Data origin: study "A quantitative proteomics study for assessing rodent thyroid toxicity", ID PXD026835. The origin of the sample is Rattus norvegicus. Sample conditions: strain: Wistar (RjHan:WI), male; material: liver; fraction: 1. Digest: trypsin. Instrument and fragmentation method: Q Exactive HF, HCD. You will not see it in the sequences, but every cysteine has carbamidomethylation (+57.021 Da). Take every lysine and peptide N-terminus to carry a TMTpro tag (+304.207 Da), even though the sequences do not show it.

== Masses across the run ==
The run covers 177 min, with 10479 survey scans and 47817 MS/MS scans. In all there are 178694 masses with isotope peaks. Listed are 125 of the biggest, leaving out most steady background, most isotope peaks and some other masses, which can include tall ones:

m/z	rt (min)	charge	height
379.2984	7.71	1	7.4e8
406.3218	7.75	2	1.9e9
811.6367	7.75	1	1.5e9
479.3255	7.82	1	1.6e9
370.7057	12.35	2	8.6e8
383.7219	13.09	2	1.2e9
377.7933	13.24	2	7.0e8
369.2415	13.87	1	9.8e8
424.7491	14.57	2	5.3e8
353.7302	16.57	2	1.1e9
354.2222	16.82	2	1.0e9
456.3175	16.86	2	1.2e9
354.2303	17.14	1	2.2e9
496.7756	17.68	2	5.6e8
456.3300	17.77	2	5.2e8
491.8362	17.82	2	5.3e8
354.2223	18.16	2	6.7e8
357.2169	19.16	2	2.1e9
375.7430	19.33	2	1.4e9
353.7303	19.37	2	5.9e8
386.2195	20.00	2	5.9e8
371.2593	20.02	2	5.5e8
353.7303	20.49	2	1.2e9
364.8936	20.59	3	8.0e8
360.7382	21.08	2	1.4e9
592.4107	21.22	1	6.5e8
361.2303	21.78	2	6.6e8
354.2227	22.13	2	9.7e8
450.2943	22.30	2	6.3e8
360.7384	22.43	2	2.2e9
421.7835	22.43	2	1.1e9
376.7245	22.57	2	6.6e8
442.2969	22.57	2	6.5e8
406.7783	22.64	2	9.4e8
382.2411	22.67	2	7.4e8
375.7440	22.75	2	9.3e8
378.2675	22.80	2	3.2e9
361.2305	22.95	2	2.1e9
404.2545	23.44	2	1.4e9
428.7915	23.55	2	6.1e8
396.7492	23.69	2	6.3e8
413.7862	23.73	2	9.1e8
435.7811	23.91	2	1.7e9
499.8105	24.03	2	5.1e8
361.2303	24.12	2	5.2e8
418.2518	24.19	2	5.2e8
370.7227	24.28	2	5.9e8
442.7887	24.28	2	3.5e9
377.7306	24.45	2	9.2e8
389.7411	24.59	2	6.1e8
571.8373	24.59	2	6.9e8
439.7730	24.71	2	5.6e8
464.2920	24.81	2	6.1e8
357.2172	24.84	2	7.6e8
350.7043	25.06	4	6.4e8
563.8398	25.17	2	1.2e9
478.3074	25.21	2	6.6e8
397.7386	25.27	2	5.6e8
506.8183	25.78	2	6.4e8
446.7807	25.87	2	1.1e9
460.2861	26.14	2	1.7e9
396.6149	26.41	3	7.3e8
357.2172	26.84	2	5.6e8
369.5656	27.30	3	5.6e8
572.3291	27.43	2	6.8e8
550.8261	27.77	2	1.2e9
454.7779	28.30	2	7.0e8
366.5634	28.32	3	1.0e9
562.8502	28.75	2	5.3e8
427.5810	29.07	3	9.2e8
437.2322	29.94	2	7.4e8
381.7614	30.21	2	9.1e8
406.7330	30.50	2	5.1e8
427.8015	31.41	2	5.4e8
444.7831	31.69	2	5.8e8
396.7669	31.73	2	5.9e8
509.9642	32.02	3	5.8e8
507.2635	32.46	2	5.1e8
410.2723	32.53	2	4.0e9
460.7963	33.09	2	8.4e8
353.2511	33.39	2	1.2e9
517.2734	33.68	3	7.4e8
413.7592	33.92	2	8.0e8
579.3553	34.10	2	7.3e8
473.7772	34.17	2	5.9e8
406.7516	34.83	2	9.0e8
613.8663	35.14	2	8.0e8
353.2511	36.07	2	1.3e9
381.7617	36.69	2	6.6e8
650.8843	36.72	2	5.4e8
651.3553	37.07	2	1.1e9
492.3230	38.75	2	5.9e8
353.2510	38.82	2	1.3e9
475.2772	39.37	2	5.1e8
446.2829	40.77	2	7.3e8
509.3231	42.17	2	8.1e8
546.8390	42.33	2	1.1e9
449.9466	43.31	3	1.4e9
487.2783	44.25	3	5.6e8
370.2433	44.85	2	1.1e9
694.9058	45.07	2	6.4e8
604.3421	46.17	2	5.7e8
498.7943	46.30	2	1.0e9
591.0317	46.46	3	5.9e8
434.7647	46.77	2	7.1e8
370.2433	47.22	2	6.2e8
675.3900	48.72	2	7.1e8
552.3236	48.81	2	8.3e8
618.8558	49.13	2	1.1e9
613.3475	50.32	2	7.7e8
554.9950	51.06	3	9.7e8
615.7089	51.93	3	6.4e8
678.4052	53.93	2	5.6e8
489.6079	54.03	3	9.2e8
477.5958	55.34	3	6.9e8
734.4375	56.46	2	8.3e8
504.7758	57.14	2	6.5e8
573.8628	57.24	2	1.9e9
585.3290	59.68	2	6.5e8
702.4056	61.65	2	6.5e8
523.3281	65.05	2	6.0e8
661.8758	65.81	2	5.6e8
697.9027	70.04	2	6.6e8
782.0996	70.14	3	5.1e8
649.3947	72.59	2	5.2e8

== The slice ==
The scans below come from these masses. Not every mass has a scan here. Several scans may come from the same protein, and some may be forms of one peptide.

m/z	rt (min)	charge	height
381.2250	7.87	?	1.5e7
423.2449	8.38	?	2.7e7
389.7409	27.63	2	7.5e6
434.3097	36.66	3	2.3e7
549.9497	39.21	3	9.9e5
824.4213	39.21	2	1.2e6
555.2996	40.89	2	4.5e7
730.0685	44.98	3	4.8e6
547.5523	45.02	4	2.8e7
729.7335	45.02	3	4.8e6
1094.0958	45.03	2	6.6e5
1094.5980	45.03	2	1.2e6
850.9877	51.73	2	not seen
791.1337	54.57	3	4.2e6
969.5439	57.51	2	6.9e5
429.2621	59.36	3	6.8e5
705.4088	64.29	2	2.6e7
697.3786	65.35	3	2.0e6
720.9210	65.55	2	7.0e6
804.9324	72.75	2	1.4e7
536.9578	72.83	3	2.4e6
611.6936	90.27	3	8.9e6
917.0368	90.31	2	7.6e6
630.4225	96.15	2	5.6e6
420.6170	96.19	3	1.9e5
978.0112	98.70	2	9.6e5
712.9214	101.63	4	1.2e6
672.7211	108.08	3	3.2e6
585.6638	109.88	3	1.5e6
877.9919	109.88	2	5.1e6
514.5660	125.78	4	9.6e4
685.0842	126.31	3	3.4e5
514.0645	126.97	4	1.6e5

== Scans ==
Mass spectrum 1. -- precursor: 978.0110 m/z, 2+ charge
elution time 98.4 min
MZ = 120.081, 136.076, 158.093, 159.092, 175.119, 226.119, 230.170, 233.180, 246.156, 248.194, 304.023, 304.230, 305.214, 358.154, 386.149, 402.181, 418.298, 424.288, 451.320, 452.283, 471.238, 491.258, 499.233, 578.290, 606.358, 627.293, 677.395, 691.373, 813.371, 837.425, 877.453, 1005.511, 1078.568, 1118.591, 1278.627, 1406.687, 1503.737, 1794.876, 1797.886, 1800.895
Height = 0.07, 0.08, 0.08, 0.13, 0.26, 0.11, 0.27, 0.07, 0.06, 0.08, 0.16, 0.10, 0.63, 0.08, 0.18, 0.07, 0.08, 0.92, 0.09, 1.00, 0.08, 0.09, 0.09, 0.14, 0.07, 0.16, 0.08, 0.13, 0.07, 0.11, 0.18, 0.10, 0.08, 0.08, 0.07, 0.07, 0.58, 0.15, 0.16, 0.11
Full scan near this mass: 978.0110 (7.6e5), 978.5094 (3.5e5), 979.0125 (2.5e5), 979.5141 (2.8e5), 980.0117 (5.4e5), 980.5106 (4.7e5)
Interpreted peaks:
b(1) 452.283
a(1) 424.288
cleaved tag 305.214
y(14) 1503.737
y(1) 175.119
int(PGAC) 386.149
y(8) 877.453
int(PGACLQ) 627.293
y(6) 578.290
imm. W 159.092
y(7) 691.373
int(PGA) 226.119
b(5) 837.425
y(9) 1005.511
int(PGACL) 499.233
y(5) 491.258
b(7) 1078.568
y(10) 1118.591
b(4) 677.395
y(1)-NH3 158.093
y(13) 1406.687
y(11) 1278.627
imm. F 120.081
int(CLQ) 402.181
b(3) 606.358
y(2) 246.156
Candidate: FPGACLQWLSGSTAR
Probability correct: 99%
From: Cytochrome P450 4A2 (Cyp4a2, P20816)

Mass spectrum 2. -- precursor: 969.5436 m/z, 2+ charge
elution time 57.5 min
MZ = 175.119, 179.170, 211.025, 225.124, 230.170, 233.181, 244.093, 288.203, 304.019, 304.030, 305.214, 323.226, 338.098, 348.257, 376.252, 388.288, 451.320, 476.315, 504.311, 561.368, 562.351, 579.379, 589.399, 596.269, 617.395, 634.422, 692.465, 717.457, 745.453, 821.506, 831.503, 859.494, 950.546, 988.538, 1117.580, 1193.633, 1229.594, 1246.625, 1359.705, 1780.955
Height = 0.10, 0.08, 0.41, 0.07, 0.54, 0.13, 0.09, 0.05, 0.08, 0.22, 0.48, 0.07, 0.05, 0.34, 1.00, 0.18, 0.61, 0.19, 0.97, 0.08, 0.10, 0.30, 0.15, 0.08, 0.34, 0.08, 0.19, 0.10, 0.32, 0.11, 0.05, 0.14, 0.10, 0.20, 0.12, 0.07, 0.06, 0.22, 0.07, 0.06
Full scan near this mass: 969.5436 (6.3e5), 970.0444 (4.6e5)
Interpreted peaks:
b(1) 376.252
b(2) 504.311
y(1) 451.320
cleaved tag 305.214
b(3) 617.395
a(1) 348.257
b(4) 745.453
y(2) 579.379
b(8) 1246.625
b(6) 988.538
y(3) 692.465
a(2) 476.315
a(3) 589.399
b(5) 859.494
b(7) 1117.580
y(4) 821.506
a(4) 717.457
y(2)-NH3 562.351
y(5) 950.546
int(NE) 244.093
y(2)-H2O 561.368
b(9) 1359.705
y(7) 1193.633
b(8)-NH3 1229.594
a(5) 831.503
Candidate: AQLQNEEELQK
Probability correct: 99%
From: Cytochrome P450 4A2 (Cyp4a2, P20816) (or a close relative)

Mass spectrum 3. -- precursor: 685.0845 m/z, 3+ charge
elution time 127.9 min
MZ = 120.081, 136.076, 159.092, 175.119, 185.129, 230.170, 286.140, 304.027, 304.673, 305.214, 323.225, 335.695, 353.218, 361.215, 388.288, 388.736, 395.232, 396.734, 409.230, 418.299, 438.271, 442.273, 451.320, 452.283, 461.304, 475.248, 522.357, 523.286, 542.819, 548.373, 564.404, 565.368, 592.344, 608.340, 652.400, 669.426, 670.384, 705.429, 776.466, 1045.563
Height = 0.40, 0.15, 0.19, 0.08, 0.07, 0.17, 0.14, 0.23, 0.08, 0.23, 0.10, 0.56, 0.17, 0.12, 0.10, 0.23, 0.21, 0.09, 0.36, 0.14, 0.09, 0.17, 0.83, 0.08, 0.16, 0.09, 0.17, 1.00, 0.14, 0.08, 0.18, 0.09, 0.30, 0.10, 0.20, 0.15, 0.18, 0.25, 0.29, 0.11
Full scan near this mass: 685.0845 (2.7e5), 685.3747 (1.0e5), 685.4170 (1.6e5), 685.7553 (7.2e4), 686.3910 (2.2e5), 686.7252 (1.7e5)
Interpreted peaks:
b(6)^2 523.286
y(1) 451.320
b(3)^2 335.695
imm. F 120.081
b(4)^2 409.230
cleaved tag 305.214
y(3)-NH3 652.400
b(3) 670.384
b(1) 442.273
y(2) 522.357
y(3) 669.426
b(6) 1045.563
Candidate: HLDFLDILLFAK
Probability correct: 99%
From: Cytochrome P450 4A2 (Cyp4a2, P20816) (or a close relative)

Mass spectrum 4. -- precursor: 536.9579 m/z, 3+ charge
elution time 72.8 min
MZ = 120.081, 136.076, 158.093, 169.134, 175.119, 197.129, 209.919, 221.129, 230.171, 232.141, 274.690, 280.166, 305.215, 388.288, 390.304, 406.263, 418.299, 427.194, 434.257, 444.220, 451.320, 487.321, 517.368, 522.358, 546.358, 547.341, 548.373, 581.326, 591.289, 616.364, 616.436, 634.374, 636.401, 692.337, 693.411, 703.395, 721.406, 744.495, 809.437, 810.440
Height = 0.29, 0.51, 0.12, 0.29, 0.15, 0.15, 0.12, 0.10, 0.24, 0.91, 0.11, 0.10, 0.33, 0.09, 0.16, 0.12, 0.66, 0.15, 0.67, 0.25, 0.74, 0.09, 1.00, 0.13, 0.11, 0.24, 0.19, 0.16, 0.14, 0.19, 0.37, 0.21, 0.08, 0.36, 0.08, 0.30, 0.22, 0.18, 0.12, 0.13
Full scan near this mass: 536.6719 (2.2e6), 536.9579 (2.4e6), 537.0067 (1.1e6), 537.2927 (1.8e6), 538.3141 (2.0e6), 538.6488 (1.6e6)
Interpreted peaks:
y(2) 232.141
b(1) 434.257
y(6) 692.337
cleaved tag 305.215
b(4)-H2O 703.395
int(PV-CO) 169.134
imm. F 120.081
y(4) 444.220
b(2) 547.341
b(4) 721.406
b(3) 634.374
b(3)-H2O 616.364
int(PV) 197.129
y(4)-NH3 427.194
y(1) 175.119
y(5) 591.289
a(1) 406.263
y(1)-NH3 158.093
a(4) 693.411
Candidate: ELSSPVTFPDGR
Probability correct: 99%
From: Cytochrome P450 4A2 (Cyp4a2, P20816) (or a close relative)

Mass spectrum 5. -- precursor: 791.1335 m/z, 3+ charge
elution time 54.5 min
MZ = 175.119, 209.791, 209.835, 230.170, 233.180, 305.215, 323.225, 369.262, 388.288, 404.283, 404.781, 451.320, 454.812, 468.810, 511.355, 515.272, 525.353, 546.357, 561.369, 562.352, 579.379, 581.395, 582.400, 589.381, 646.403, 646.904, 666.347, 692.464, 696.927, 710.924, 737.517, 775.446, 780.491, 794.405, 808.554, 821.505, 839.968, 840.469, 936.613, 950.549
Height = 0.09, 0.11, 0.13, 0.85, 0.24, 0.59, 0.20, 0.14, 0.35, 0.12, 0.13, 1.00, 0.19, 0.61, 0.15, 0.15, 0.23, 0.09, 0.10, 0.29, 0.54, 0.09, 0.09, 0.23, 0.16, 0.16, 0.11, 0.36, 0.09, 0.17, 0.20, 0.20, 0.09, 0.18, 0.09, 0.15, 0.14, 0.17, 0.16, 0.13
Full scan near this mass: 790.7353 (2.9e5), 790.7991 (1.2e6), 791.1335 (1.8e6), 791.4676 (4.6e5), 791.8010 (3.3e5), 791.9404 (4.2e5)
Interpreted peaks:
y(1) 451.320
b(3)^2 468.810
cleaved tag 305.215
y(2) 579.379
y(3) 692.464
y(2)-NH3 562.352
b(5)^2 589.381
b(4)^2 525.353
b(1) 737.517
b(8)^2 775.446
b(9)^2+i 840.469
b(7)^2 710.924
b(6)^2+i 646.904
b(3) 936.613
b(6)^2 646.403
y(4) 821.505
b(1)^2 369.262
b(9)^2 839.968
y(5) 950.549
b(2)^2 404.781
y(2)-H2O 561.369
b(2) 808.554
Candidate: KAQLQNEEELQK picked at isotope +1
Probability correct: 99%
From: Cytochrome P450 4A2 (Cyp4a2, P20816) (or a close relative)

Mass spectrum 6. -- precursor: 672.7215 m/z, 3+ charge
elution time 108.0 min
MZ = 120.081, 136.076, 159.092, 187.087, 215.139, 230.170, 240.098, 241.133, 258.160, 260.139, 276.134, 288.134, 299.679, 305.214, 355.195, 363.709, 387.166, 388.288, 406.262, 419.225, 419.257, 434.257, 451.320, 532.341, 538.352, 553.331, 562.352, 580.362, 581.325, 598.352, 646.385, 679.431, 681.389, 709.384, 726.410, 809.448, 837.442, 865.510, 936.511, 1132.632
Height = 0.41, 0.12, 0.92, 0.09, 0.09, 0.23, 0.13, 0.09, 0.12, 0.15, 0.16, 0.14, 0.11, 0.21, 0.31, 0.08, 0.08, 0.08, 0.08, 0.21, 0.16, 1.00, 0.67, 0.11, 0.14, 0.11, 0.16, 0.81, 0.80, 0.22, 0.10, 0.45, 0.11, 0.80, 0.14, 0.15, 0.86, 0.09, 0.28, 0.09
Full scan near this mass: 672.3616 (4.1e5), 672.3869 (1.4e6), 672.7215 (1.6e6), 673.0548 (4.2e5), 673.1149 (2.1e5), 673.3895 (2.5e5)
Interpreted peaks:
b(1) 434.257
imm. W 159.092
b(4) 837.442
y(2) 580.362
b(3) 709.384
b(2) 581.325
y(1) 451.320
y(3) 679.431
imm. F 120.081
b(5) 936.511
cleaved tag 305.214
int(FQ) 276.134
y(2)-H2O 562.352
a(4) 809.448
int(TW-CO) 260.139
int(TW) 288.134
a(3) 681.389
a(2) 553.331
b(7)-H2O 1132.632
int(LT) 215.139
y(4) 865.510
a(1) 406.262
Candidate: EFQQVLTWVEK picked at isotope +1
Probability correct: 99%
From: Cytochrome P450 4A2 (Cyp4a2, P20816) (or a close relative)

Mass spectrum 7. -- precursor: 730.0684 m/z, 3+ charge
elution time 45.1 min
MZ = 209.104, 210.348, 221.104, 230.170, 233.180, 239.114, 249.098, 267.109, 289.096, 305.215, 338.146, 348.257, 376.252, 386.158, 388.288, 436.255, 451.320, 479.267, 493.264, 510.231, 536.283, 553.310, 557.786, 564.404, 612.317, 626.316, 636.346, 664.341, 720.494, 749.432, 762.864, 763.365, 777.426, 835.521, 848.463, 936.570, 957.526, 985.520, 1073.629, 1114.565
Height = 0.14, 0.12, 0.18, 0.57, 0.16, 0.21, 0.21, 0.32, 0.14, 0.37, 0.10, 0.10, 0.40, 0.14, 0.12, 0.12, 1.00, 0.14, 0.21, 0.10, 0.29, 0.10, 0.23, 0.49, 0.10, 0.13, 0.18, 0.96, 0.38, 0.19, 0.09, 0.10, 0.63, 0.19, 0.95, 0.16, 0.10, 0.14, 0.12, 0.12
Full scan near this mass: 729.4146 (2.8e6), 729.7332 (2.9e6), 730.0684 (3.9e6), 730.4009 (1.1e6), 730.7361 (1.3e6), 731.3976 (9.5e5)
Interpreted peaks:
y(1) 451.320
b(3) 664.341
b(5) 848.463
b(4) 777.426
y(2) 564.404
b(1) 376.252
y(4) 720.494
cleaved tag 305.215
int(HE) 267.109
b(2) 536.283
b(7)^2 557.786
int(HT) 239.114
int(HE-H2O) 249.098
b(6)^2 493.264
a(4) 749.432
y(5) 835.521
int(HT-H2O) 221.104
a(3) 636.346
y(6) 936.570
int(CQ) 289.096
int(AH) 209.104
b(6) 985.520
b(8)^2 626.316
y(7) 1073.629
b(7) 1114.565
a(1) 348.257
a(6) 957.526
int(AHE) 338.146
b(11)^2+i 763.365
b(11)^2 762.864
Candidate: ACQIAHEHTDGVIK picked at isotope +1
Probability correct: 99%
From: Cytochrome P450 4A2 (Cyp4a2, P20816) (or a close relative)

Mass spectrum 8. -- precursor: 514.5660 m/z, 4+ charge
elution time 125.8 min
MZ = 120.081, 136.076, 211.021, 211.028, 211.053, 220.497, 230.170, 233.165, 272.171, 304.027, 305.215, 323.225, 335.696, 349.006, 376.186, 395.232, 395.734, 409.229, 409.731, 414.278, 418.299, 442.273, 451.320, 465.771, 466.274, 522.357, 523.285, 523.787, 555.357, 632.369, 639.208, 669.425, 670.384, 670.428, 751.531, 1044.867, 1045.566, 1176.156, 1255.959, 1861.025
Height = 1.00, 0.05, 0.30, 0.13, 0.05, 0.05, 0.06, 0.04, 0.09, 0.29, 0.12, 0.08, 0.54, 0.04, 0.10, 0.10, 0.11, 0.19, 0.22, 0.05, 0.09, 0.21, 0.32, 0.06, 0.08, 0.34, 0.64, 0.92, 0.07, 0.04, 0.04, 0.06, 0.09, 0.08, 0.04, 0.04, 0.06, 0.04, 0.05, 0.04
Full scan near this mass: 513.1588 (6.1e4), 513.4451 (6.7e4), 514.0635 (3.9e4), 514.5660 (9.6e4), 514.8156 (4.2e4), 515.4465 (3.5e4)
Interpreted peaks:
imm. F 120.081
b(6)^2+i 523.787
b(6)^2 523.285
b(3)^2 335.696
y(2) 522.357
y(1) 451.320
b(4)^2+i 409.731
b(1) 442.273
b(4)^2 409.229
cleaved tag 305.215
int(LDF) 376.186
b(3) 670.384
b(5)^2+i 466.274
y(3)+i 670.428
b(2) 555.357
b(5)^2 465.771
y(3) 669.425
b(6) 1045.566
a(1) 414.278
Candidate: HLDFLDILLFAK picked at isotope +2
Probability correct: 99%
From: Cytochrome P450 4A2 (Cyp4a2, P20816) (or a close relative)

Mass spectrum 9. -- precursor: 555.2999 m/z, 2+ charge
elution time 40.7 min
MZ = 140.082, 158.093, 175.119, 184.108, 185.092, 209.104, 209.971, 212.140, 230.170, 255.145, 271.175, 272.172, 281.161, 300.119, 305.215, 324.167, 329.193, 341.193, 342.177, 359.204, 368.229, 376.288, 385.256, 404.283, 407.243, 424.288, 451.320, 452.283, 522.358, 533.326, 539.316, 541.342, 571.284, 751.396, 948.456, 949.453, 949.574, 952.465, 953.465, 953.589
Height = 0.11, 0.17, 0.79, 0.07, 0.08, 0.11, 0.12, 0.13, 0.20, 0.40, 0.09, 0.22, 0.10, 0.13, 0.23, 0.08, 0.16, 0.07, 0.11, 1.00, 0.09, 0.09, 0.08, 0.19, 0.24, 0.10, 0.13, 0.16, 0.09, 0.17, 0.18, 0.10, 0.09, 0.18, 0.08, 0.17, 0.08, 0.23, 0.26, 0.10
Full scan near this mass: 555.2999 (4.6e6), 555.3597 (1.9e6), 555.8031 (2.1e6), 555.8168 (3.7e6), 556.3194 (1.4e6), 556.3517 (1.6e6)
Interpreted peaks:
y(3) 359.204
y(1) 175.119
y(2)-NH3 255.145
cleaved tag 305.215
y(2) 272.172
b(2) 539.316
b(4) 751.396
y(1)-NH3 158.093
b(1) 452.283
int(SPD) 300.119
y(3)-NH3 342.177
a(1) 424.288
y(5) 571.284
int(SP) 185.092
y(3)-H2O 341.193
Candidate: FSPDSPR
Probability correct: 99%
From: Cytochrome P450 4A2 (Cyp4a2, P20816) (or a close relative)

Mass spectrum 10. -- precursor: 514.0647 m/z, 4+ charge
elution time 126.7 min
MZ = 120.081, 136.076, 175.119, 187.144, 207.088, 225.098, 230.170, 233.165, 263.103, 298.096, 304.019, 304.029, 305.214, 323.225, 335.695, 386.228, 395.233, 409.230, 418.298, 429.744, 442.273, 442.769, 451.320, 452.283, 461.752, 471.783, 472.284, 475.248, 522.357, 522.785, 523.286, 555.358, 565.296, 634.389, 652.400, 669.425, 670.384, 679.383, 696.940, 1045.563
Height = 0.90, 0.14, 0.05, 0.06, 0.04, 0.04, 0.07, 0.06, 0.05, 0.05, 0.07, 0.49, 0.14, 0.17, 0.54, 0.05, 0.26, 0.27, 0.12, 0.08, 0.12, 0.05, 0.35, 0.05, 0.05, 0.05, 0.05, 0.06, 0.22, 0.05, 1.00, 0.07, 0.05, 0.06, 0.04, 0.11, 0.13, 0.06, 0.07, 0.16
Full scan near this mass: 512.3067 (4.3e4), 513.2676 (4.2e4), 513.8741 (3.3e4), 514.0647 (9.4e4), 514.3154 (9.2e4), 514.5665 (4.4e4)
The same neutral mass as scan 3, in a different charge state. The peaks in common include scan 3's b(3), b(3)^2, b(4)^2, b(6), b(6)^2, y(1), y(2) and y(3).
Interpreted peaks:
b(6)^2 523.286
imm. F 120.081
b(3)^2 335.695
y(1) 451.320
b(4)^2 409.230
y(2) 522.357
b(6) 1045.563
cleaved tag 305.214
b(3) 670.384
b(1) 442.273
y(3) 669.425
b(2) 555.358
int(DF) 263.103
y(3)-NH3 652.400
Candidate: HLDFLDILLFAK
Probability correct: 99%
From: Cytochrome P450 4A2 (Cyp4a2, P20816) (or a close relative)

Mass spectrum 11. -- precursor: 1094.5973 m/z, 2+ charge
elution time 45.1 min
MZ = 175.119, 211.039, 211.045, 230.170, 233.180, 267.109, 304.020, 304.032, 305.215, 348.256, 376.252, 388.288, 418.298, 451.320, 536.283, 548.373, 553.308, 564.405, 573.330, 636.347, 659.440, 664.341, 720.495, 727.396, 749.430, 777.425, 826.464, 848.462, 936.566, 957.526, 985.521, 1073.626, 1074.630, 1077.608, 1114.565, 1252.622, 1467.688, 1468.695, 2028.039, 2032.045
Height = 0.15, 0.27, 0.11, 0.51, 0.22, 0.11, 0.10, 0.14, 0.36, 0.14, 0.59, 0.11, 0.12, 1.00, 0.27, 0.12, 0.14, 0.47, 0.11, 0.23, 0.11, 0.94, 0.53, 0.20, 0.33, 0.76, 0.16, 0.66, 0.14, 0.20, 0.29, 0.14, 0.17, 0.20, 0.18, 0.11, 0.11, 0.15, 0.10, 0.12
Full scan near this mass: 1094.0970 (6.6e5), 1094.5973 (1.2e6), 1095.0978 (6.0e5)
Interpreted peaks:
y(1) 451.320
b(3) 664.341
b(4) 777.425
b(5) 848.462
b(1) 376.252
y(4) 720.495
y(2) 564.405
cleaved tag 305.215
a(4) 749.430
b(6) 985.521
b(2) 536.283
a(3) 636.347
a(6) 957.526
b(7) 1114.565
y(7)+i 1074.630
y(12)^2 826.464
b(10)+i 1468.695
y(7) 1073.626
y(6) 936.566
a(1) 348.256
b(10) 1467.688
int(HE) 267.109
Candidate: ACQIAHEHTDGVIK picked at isotope +1
Probability correct: 99%
From: Cytochrome P450 4A2 (Cyp4a2, P20816) (or a close relative)

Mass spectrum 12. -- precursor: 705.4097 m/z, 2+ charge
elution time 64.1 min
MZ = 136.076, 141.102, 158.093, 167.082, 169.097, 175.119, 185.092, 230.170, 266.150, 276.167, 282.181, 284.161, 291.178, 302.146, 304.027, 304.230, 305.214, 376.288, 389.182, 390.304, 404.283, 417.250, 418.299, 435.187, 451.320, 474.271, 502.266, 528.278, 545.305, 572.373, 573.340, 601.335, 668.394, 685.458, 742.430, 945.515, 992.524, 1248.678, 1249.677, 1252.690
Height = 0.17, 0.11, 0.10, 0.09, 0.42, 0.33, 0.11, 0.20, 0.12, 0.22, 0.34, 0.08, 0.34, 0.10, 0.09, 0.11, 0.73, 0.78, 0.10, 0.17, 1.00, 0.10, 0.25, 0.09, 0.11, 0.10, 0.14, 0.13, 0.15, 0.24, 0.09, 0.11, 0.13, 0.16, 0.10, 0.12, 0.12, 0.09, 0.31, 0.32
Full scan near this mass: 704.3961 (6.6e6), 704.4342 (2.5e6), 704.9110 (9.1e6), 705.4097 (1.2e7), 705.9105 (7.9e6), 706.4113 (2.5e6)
Interpreted peaks:
cleaved tag 305.214
y(1) 175.119
b(1) 418.299
a(1) 390.304
imm. Y 136.076
y(5) 545.305
y(5)-NH3 528.278
b(3) 668.394
y(1)-NH3 158.093
Candidate: LYSPVPSVSR picked at isotope +1
Probability correct: 75%
Not ruled out: none of these, probability 25%
From: Cytochrome P450 4A2 (Cyp4a2, P20816), if the peptide is right

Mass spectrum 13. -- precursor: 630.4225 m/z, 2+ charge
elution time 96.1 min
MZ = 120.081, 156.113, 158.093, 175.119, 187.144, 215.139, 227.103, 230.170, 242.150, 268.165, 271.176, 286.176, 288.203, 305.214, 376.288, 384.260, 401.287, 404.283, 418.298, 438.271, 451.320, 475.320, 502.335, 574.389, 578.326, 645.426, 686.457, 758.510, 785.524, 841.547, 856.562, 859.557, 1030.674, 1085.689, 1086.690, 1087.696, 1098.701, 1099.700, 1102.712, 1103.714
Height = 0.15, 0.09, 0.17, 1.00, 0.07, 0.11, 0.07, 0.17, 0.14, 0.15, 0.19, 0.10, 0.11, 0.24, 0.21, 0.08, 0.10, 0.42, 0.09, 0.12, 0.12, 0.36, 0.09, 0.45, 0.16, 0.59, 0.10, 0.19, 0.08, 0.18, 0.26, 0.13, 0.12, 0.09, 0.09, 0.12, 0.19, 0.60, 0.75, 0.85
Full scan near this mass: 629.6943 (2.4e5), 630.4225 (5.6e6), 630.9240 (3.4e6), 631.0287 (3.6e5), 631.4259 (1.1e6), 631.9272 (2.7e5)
Interpreted peaks:
y(1) 175.119
b(4) 645.426
b(3) 574.389
b(1) 404.283
b(2) 475.320
y(8) 856.562
cleaved tag 305.214
a(1) 376.288
y(2)-NH3 271.176
b(5) 758.510
b(6)-H2O 841.547
y(1)-NH3 158.093
int(ALT-H2O) 268.165
int(AVA) 242.150
b(6) 859.557
y(2) 288.203
int(LT) 215.139
int(ALT) 286.176
y(3) 401.287
y(6) 686.457
y(4) 502.335
y(3)-NH3 384.260
y(7) 785.524
int(LT-CO) 187.144
Candidate: VAVALTLLR
Probability correct: 99%
From: Cytochrome P450 4A2 (Cyp4a2, P20816) (or a close relative)

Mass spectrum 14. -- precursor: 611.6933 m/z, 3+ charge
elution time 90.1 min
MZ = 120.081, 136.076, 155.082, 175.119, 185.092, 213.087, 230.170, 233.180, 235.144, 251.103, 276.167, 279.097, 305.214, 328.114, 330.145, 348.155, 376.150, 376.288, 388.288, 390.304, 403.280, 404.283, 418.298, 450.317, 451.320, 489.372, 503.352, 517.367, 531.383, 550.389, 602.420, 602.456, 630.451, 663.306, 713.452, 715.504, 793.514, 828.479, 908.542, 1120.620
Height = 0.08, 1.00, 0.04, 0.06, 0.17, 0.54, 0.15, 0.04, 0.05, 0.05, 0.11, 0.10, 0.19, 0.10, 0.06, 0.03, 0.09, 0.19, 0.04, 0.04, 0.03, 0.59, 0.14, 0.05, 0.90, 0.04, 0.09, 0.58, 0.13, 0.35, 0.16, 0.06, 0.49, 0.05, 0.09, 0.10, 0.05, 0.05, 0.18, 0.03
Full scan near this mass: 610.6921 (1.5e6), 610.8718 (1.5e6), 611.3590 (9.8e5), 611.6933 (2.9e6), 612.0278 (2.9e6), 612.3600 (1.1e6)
Interpreted peaks:
imm. Y 136.076
y(1) 451.320
b(1) 404.283
b(2) 517.367
int(DP) 213.087
b(3) 630.451
y(2) 550.389
a(1) 376.288
cleaved tag 305.214
b(5) 908.542
int(DP-CO) 185.092
int(YD) 279.097
int(DPD) 328.114
y(3) 713.452
int(YDP) 376.150
a(3) 602.456
b(4) 793.514
y(4) 828.479
int(YD-CO) 251.103
a(2) 489.372
b(7) 1120.620
Candidate: VLLYDPDYVK
Probability correct: 99%
From: Cytochrome P450 4A2 (Cyp4a2, P20816) (or a close relative)

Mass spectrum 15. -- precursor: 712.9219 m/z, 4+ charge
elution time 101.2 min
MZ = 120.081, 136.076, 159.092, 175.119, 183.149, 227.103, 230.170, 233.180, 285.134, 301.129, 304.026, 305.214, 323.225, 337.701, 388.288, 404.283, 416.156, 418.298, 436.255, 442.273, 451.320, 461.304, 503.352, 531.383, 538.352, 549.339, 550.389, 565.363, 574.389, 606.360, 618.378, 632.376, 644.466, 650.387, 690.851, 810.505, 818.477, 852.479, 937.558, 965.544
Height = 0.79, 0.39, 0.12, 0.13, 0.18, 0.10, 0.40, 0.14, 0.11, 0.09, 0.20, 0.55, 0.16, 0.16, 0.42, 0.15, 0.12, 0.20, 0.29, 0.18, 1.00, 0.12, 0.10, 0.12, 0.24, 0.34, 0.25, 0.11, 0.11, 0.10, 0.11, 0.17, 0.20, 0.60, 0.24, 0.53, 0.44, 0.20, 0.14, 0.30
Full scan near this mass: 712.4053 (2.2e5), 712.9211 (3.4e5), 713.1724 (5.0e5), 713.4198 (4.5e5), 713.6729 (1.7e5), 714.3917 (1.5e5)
Interpreted peaks:
y(1) 451.320
imm. F 120.081
b(3) 650.387
cleaved tag 305.214
y(4) 810.505
b(5) 818.477
imm. Y 136.076
b(2) 549.339
b(6) 965.544
b(1) 436.255
y(2) 550.389
b(9)^2 690.851
b(3)-H2O 632.376
int(HYD) 416.156
int(FH) 285.134
int(HY) 301.129
Candidate: MLTPAFHYDILKPYVK
Probability correct: 99%
From: Cytochrome P450 4A2 (Cyp4a2, P20816) (or a close relative)

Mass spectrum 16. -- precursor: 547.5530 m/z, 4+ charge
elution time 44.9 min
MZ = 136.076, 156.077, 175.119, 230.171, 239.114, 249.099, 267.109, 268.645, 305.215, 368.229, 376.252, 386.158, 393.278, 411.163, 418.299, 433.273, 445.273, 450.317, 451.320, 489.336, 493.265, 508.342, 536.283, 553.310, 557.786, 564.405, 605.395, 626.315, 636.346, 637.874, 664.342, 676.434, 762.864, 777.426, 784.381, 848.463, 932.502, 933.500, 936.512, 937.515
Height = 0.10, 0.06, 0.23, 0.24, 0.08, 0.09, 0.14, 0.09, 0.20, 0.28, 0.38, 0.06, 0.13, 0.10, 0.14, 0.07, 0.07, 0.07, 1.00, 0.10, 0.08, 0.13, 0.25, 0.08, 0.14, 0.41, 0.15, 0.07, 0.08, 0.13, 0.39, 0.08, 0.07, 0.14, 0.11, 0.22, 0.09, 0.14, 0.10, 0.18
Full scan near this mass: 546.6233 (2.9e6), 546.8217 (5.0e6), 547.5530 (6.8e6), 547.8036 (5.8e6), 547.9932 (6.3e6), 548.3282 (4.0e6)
Interpreted peaks:
y(1) 451.320
y(2) 564.405
b(3) 664.342
b(1) 376.252
b(2) 536.283
b(5) 848.463
cleaved tag 305.215
b(7)^2 557.786
b(4) 777.426
int(HE) 267.109
int(HTDG) 411.163
int(HE-H2O) 249.099
a(3) 636.346
b(6)^2 493.265
int(HT) 239.114
b(11)^2 762.864
b(8)^2 626.315
Candidate: ACQIAHEHTDGVIK
Probability correct: 99%
From: Cytochrome P450 4A2 (Cyp4a2, P20816) (or a close relative)

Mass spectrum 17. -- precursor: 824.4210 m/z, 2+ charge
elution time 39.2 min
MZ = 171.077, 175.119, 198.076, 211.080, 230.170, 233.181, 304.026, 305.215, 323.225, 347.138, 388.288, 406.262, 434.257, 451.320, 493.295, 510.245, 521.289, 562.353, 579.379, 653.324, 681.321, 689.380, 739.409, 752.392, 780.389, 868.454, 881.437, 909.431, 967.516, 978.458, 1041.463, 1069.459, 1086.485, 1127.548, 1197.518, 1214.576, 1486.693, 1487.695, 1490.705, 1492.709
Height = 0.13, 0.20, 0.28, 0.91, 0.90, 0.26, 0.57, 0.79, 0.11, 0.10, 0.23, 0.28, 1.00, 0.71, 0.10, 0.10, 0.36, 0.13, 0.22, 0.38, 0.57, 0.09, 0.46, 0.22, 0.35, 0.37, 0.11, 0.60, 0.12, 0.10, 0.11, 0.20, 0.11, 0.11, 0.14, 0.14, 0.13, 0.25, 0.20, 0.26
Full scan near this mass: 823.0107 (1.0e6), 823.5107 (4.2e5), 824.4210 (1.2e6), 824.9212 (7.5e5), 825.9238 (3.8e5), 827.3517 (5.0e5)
Interpreted peaks:
b(1) 434.257
cleaved tag 305.215
y(1) 451.320
b(5) 909.431
b(3) 681.321
y(3) 739.409
a(3) 653.324
y(4) 868.454
b(2) 521.289
b(4) 780.389
a(1) 406.262
a(4) 752.392
y(2) 579.379
b(6) 1069.459
y(7) 1214.576
b(7) 1197.518
y(2)-NH3 562.353
y(5) 967.516
a(5) 881.437
a(6) 1041.463
y(6) 1127.548
int(SCV) 347.138
a(2) 493.295
Candidate: ESCVECQK
Probability correct: 99%
From: LIM domain and actin-binding protein 1 (Lima1, F1LR10)

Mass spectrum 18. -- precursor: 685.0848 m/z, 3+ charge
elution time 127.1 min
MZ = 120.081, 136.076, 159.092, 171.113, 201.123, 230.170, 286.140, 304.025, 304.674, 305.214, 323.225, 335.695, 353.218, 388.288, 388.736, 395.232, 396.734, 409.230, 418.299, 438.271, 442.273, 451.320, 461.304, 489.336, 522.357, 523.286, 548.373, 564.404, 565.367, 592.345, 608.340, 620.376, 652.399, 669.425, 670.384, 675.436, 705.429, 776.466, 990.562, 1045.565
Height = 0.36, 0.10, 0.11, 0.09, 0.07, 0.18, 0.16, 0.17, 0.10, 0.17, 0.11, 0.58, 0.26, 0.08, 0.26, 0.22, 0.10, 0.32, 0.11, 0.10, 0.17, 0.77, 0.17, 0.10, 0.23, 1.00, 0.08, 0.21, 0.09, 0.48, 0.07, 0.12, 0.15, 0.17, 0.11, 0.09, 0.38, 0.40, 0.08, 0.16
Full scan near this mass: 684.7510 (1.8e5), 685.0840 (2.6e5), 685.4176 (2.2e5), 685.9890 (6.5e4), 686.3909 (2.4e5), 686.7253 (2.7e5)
Same precursor as scan 3. Shared peaks include that scan's b(3), b(3)^2, b(4)^2, b(6), b(6)^2, y(1), y(2) and y(3).
Interpreted peaks:
b(6)^2 523.286
y(1) 451.320
b(3)^2 335.695
imm. F 120.081
b(4)^2 409.230
y(2) 522.357
cleaved tag 305.214
b(1) 442.273
y(3) 669.425
b(6) 1045.565
y(3)-NH3 652.399
b(3) 670.384
Candidate: HLDFLDILLFAK
Probability correct: 99%
From: Cytochrome P450 4A2 (Cyp4a2, P20816) (or a close relative)

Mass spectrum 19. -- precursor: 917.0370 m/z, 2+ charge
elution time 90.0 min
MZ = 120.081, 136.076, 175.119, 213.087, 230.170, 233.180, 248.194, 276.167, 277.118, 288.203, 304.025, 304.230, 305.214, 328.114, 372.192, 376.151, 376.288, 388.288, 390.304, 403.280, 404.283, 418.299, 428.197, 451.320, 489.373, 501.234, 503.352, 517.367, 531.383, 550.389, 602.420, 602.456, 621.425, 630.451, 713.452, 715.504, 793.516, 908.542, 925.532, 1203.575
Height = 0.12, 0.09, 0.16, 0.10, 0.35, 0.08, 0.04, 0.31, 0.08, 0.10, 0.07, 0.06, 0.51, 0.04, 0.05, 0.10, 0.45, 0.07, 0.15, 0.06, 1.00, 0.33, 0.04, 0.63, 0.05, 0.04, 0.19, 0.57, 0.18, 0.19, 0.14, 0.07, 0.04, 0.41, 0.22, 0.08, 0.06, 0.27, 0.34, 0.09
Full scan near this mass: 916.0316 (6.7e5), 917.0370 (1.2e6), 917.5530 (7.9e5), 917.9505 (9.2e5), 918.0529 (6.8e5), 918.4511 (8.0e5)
Same neutral mass as scan 14, at another charge and at about the same time. Recurring here: that scan's b(1), b(2), b(3), b(4), b(5), y(1), y(2) and y(3).
Interpreted peaks:
b(1) 404.283
y(1) 451.320
b(2) 517.367
cleaved tag 305.214
a(1) 376.288
b(3) 630.451
y(5) 925.532
b(5) 908.542
y(3) 713.452
y(2) 550.389
int(DP) 213.087
int(YDP) 376.151
imm. Y 136.076
a(3) 602.456
b(4) 793.516
a(2) 489.373
int(DPD) 328.114
Candidate: VLLYDPDYVK
Probability correct: 99%
From: Cytochrome P450 4A2 (Cyp4a2, P20816) (or a close relative)

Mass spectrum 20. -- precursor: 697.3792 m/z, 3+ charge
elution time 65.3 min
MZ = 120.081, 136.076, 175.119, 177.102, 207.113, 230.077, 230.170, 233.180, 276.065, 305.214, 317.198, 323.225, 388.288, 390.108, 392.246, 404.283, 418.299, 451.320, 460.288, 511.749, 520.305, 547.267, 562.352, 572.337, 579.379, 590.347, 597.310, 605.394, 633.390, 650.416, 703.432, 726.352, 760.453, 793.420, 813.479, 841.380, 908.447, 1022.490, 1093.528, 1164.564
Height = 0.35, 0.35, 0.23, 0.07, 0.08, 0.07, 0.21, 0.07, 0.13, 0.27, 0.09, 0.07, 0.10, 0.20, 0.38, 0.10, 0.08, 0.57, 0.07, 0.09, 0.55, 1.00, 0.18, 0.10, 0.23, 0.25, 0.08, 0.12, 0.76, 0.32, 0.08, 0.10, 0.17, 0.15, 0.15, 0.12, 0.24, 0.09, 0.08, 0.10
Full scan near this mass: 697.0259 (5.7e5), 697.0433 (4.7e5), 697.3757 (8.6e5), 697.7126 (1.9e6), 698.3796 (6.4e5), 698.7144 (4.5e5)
Interpreted peaks:
b(3) 633.390
y(1) 451.320
b(2) 520.305
b(1) 392.246
imm. Y 136.076
y(3) 650.416
cleaved tag 305.214
b(5) 908.447
y(2) 579.379
int(CDN) 390.108
y(2)-NH3 562.352
b(4) 793.420
y(4) 813.479
int(CD) 276.065
a(3) 605.394
b(8) 1164.564
b(6) 1022.490
y(3)-NH3^2 317.198
b(7) 1093.528
int(DN) 230.077
Candidate: SQICDNAALYAQK
Probability correct: 99%
From: Exportin-2 (Cse1l, A0ABK0L107)

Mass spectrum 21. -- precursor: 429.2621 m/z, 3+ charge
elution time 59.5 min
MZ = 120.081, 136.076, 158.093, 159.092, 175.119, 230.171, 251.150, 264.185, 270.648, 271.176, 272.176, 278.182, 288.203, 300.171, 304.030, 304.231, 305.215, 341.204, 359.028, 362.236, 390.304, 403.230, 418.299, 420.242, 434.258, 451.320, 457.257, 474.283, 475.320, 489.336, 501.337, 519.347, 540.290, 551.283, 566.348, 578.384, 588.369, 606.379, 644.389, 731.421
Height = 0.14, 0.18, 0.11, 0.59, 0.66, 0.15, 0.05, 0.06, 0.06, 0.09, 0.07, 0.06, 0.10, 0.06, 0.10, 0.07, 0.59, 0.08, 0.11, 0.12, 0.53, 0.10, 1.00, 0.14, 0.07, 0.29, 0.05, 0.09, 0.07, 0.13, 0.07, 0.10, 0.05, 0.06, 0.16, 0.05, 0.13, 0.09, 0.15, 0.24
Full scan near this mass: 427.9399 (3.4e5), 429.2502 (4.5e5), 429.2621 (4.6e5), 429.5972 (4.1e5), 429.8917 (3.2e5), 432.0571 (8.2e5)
Interpreted peaks:
b(1) 418.299
y(1) 175.119
imm. W 159.092
cleaved tag 305.215
a(1) 390.304
y(6) 731.421
y(5) 644.389
y(1)-NH3 158.093
y(2) 288.203
y(2)-NH3 271.176
y(3) 474.283
b(4)-H2O^2 341.204
int(LW-CO) 272.176
b(2)^2 278.182
int(LW) 300.171
y(3)-NH3 457.257
Candidate: LHSGLWLR
Probability correct: 99%
From: Large ribosomal subunit protein bL35m (Mrpl35, A6IA89)

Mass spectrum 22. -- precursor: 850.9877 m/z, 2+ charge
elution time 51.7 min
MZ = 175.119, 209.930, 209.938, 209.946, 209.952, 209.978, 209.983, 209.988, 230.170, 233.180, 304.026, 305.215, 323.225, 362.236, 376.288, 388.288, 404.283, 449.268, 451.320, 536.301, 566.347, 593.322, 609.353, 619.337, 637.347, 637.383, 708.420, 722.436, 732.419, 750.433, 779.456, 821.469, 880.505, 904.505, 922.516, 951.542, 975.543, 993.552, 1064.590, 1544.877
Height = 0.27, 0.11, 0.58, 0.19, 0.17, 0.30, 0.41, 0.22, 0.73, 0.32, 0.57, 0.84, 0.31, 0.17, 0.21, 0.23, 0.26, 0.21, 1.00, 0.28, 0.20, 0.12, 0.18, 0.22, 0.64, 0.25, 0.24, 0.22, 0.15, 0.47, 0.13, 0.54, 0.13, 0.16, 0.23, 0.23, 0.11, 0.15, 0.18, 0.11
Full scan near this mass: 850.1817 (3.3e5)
Interpreted peaks:
y(1) 451.320
cleaved tag 305.215
b(4) 637.347
b(6) 821.469
b(5) 750.433
b(3) 536.301
y(3) 637.383
y(4) 708.420
b(7) 922.516
y(7) 951.542
a(5) 722.436
b(4)-H2O 619.337
b(2) 449.268
y(2) 566.347
a(4) 609.353
b(9) 1064.590
b(1) 362.236
b(7)-H2O 904.505
b(8) 993.552
b(5)-H2O 732.419
y(5) 779.456
y(6) 880.505
b(8)-H2O 975.543
Candidate: GSSTIATAAADK
Probability correct: 99%
From: Exportin-2 (Cse1l, A0ABK0L107)

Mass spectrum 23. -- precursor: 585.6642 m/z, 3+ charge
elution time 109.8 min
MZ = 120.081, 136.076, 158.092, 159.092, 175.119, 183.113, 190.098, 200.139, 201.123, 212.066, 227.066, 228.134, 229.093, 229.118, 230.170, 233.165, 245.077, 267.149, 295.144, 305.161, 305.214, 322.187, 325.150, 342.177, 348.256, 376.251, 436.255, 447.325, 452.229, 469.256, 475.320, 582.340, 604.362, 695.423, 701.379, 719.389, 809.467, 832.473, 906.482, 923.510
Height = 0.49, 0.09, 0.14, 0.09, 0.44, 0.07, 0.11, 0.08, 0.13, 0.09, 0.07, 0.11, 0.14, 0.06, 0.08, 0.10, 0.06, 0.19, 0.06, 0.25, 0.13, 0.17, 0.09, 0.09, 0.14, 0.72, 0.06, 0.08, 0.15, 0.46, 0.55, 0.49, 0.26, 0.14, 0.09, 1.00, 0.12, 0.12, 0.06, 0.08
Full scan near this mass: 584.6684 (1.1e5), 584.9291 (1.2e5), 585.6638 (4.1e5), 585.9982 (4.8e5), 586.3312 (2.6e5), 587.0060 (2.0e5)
Interpreted peaks:
b(4) 719.389
b(1) 376.251
b(2) 475.320
y(4) 582.340
imm. F 120.081
y(3) 469.256
y(1) 175.119
b(3) 604.362
y(2)-NH3 305.161
int(FF-CO) 267.149
y(2) 322.187
y(3)-NH3 452.229
int(NN) 229.093
a(1) 348.256
y(1)-NH3 158.092
y(5) 695.423
int(VE-CO) 201.123
cleaved tag 305.214
b(5) 832.473
y(6) 809.467
int(LN) 228.134
int(LNN) 342.177
b(4)-H2O 701.379
y(7) 923.510
int(LN-CO) 200.139
a(2) 447.325
int(ED-H2O) 227.066
int(FF) 295.144
y(7)-NH3 906.482
int(VE) 229.118
int(ED) 245.077
Candidate: AVEDLNNLIFFR
Probability correct: 99%
From: Cytochrome P450 4A2 (Cyp4a2, P20816)

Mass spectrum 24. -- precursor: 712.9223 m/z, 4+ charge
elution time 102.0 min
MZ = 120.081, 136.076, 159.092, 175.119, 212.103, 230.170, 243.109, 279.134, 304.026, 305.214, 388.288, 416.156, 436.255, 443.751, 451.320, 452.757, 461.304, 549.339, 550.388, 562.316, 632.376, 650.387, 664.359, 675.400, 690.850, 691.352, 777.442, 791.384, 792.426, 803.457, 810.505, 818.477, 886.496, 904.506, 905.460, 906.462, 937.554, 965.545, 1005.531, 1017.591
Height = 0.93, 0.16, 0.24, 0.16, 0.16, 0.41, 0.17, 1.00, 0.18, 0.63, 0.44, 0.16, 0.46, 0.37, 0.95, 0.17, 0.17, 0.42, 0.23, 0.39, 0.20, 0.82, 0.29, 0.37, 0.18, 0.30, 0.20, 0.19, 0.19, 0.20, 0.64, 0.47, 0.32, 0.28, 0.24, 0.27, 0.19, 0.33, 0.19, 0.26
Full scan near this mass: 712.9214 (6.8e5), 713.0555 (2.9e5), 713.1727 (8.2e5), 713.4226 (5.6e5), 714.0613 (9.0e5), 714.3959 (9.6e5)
Same precursor as scan 15. The peaks in common include that scan's b(2), b(3), b(5), b(6), b(9)^2, y(1), y(2) and y(4).
Interpreted peaks:
y(1) 451.320
imm. F 120.081
b(3) 650.387
y(4) 810.505
cleaved tag 305.214
b(5) 818.477
b(1) 436.255
b(2) 549.339
b(6) 965.545
b(9)^2+i 691.352
y(2) 550.388
b(3)-H2O 632.376
a(6) 937.554
b(9)^2 690.850
imm. Y 136.076
int(HYD) 416.156
Candidate: MLTPAFHYDILKPYVK
Probability correct: 99%
From: Cytochrome P450 4A2 (Cyp4a2, P20816) (or a close relative)

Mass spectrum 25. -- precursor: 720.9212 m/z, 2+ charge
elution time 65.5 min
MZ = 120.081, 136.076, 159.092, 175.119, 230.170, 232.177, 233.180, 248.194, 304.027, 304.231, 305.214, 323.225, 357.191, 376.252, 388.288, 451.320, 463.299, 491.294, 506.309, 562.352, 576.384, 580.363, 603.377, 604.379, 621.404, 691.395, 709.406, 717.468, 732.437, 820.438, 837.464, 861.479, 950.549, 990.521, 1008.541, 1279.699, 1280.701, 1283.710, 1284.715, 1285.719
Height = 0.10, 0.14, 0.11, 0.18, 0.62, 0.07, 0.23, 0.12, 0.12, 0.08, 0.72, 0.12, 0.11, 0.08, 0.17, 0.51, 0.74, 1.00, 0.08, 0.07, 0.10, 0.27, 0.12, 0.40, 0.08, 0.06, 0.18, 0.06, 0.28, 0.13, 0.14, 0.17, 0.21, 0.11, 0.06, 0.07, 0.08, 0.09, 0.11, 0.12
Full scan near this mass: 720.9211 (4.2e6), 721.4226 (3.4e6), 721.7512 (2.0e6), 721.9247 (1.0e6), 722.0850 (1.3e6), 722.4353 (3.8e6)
Interpreted peaks:
b(1) 491.294
a(1) 463.299
cleaved tag 305.214
y(1) 451.320
b(2) 604.379
b(4) 732.437
y(2) 580.363
y(6) 950.549
y(3) 709.406
b(5) 861.479
y(5) 837.464
y(5)-NH3 820.438
b(6) 990.521
imm. W 159.092
a(2) 576.384
y(2)-H2O 562.352
y(3)-H2O 691.395
Candidate: WLGAEEK
Probability correct: 35%
Not ruled out: none of these, probability 65%

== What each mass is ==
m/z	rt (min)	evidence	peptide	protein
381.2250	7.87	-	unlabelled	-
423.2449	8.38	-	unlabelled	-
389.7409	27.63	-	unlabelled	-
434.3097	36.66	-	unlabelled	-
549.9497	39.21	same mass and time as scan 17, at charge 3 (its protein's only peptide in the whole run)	ESCVECQK	Lima1 (rests on one peptide)
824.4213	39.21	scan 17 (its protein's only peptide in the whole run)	ESCVECQK	Lima1 (rests on one peptide)
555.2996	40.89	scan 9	FSPDSPR	Cyp4a2 (or a close relative)
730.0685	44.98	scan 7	ACQIAHEHTDGVIK picked at isotope +1	Cyp4a2 (or a close relative)
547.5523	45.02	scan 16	ACQIAHEHTDGVIK	Cyp4a2 (or a close relative)
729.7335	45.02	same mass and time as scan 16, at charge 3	ACQIAHEHTDGVIK	Cyp4a2 (or a close relative)
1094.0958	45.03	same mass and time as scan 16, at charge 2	ACQIAHEHTDGVIK	Cyp4a2 (or a close relative)
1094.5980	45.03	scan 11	ACQIAHEHTDGVIK picked at isotope +1	Cyp4a2 (or a close relative)
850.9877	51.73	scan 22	GSSTIATAAADK	Cse1l
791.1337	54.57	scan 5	KAQLQNEEELQK picked at isotope +1	Cyp4a2 (or a close relative)
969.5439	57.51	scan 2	AQLQNEEELQK	Cyp4a2 (or a close relative)
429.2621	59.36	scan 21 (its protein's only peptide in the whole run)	LHSGLWLR	Mrpl35 (rests on one peptide)
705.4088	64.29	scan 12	LYSPVPSVSR picked at isotope +1 (uncertain)	Cyp4a2, if the peptide is right
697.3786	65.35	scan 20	SQICDNAALYAQK	Cse1l
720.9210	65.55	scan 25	WLGAEEK (only a guess)	-
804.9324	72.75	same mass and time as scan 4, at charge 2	ELSSPVTFPDGR	Cyp4a2 (or a close relative)
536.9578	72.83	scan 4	ELSSPVTFPDGR	Cyp4a2 (or a close relative)
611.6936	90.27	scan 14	VLLYDPDYVK	Cyp4a2 (or a close relative)
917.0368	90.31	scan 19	VLLYDPDYVK	Cyp4a2 (or a close relative)
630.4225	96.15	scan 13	VAVALTLLR	Cyp4a2 (or a close relative)
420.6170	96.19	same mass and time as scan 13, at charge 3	VAVALTLLR	Cyp4a2 (or a close relative)
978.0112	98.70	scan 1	FPGACLQWLSGSTAR	Cyp4a2
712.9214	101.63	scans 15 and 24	MLTPAFHYDILKPYVK	Cyp4a2 (or a close relative)
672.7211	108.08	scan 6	EFQQVLTWVEK picked at isotope +1	Cyp4a2 (or a close relative)
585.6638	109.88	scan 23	AVEDLNNLIFFR	Cyp4a2
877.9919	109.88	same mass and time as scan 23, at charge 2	AVEDLNNLIFFR	Cyp4a2
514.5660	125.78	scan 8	HLDFLDILLFAK picked at isotope +2	Cyp4a2 (or a close relative)
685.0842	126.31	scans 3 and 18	HLDFLDILLFAK	Cyp4a2 (or a close relative)
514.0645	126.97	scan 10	HLDFLDILLFAK	Cyp4a2 (or a close relative)

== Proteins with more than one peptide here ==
- Scans 1, 2, 3, 4, 5, 6, 7, 8, 9, 10, 11, 13, 14, 15, 16, 18, 19, 23 and 24: 12 peptides of Cytochrome P450 4A2 (Cyp4a2, P20816). These scans cover residues 68-103, 139-154, 214-225, 249-262, 265-276, 282-293, 386-397, 430-436 and 463-471 of its 504 residues. 10 of the peptides could also come from a close relative. Scan 12 may belong here too.
- Scans 20 and 22: 2 peptides of Exportin-2 (Cse1l, A0ABK0L107). These scans cover residues 269-281 and 715-726 of its 978 residues.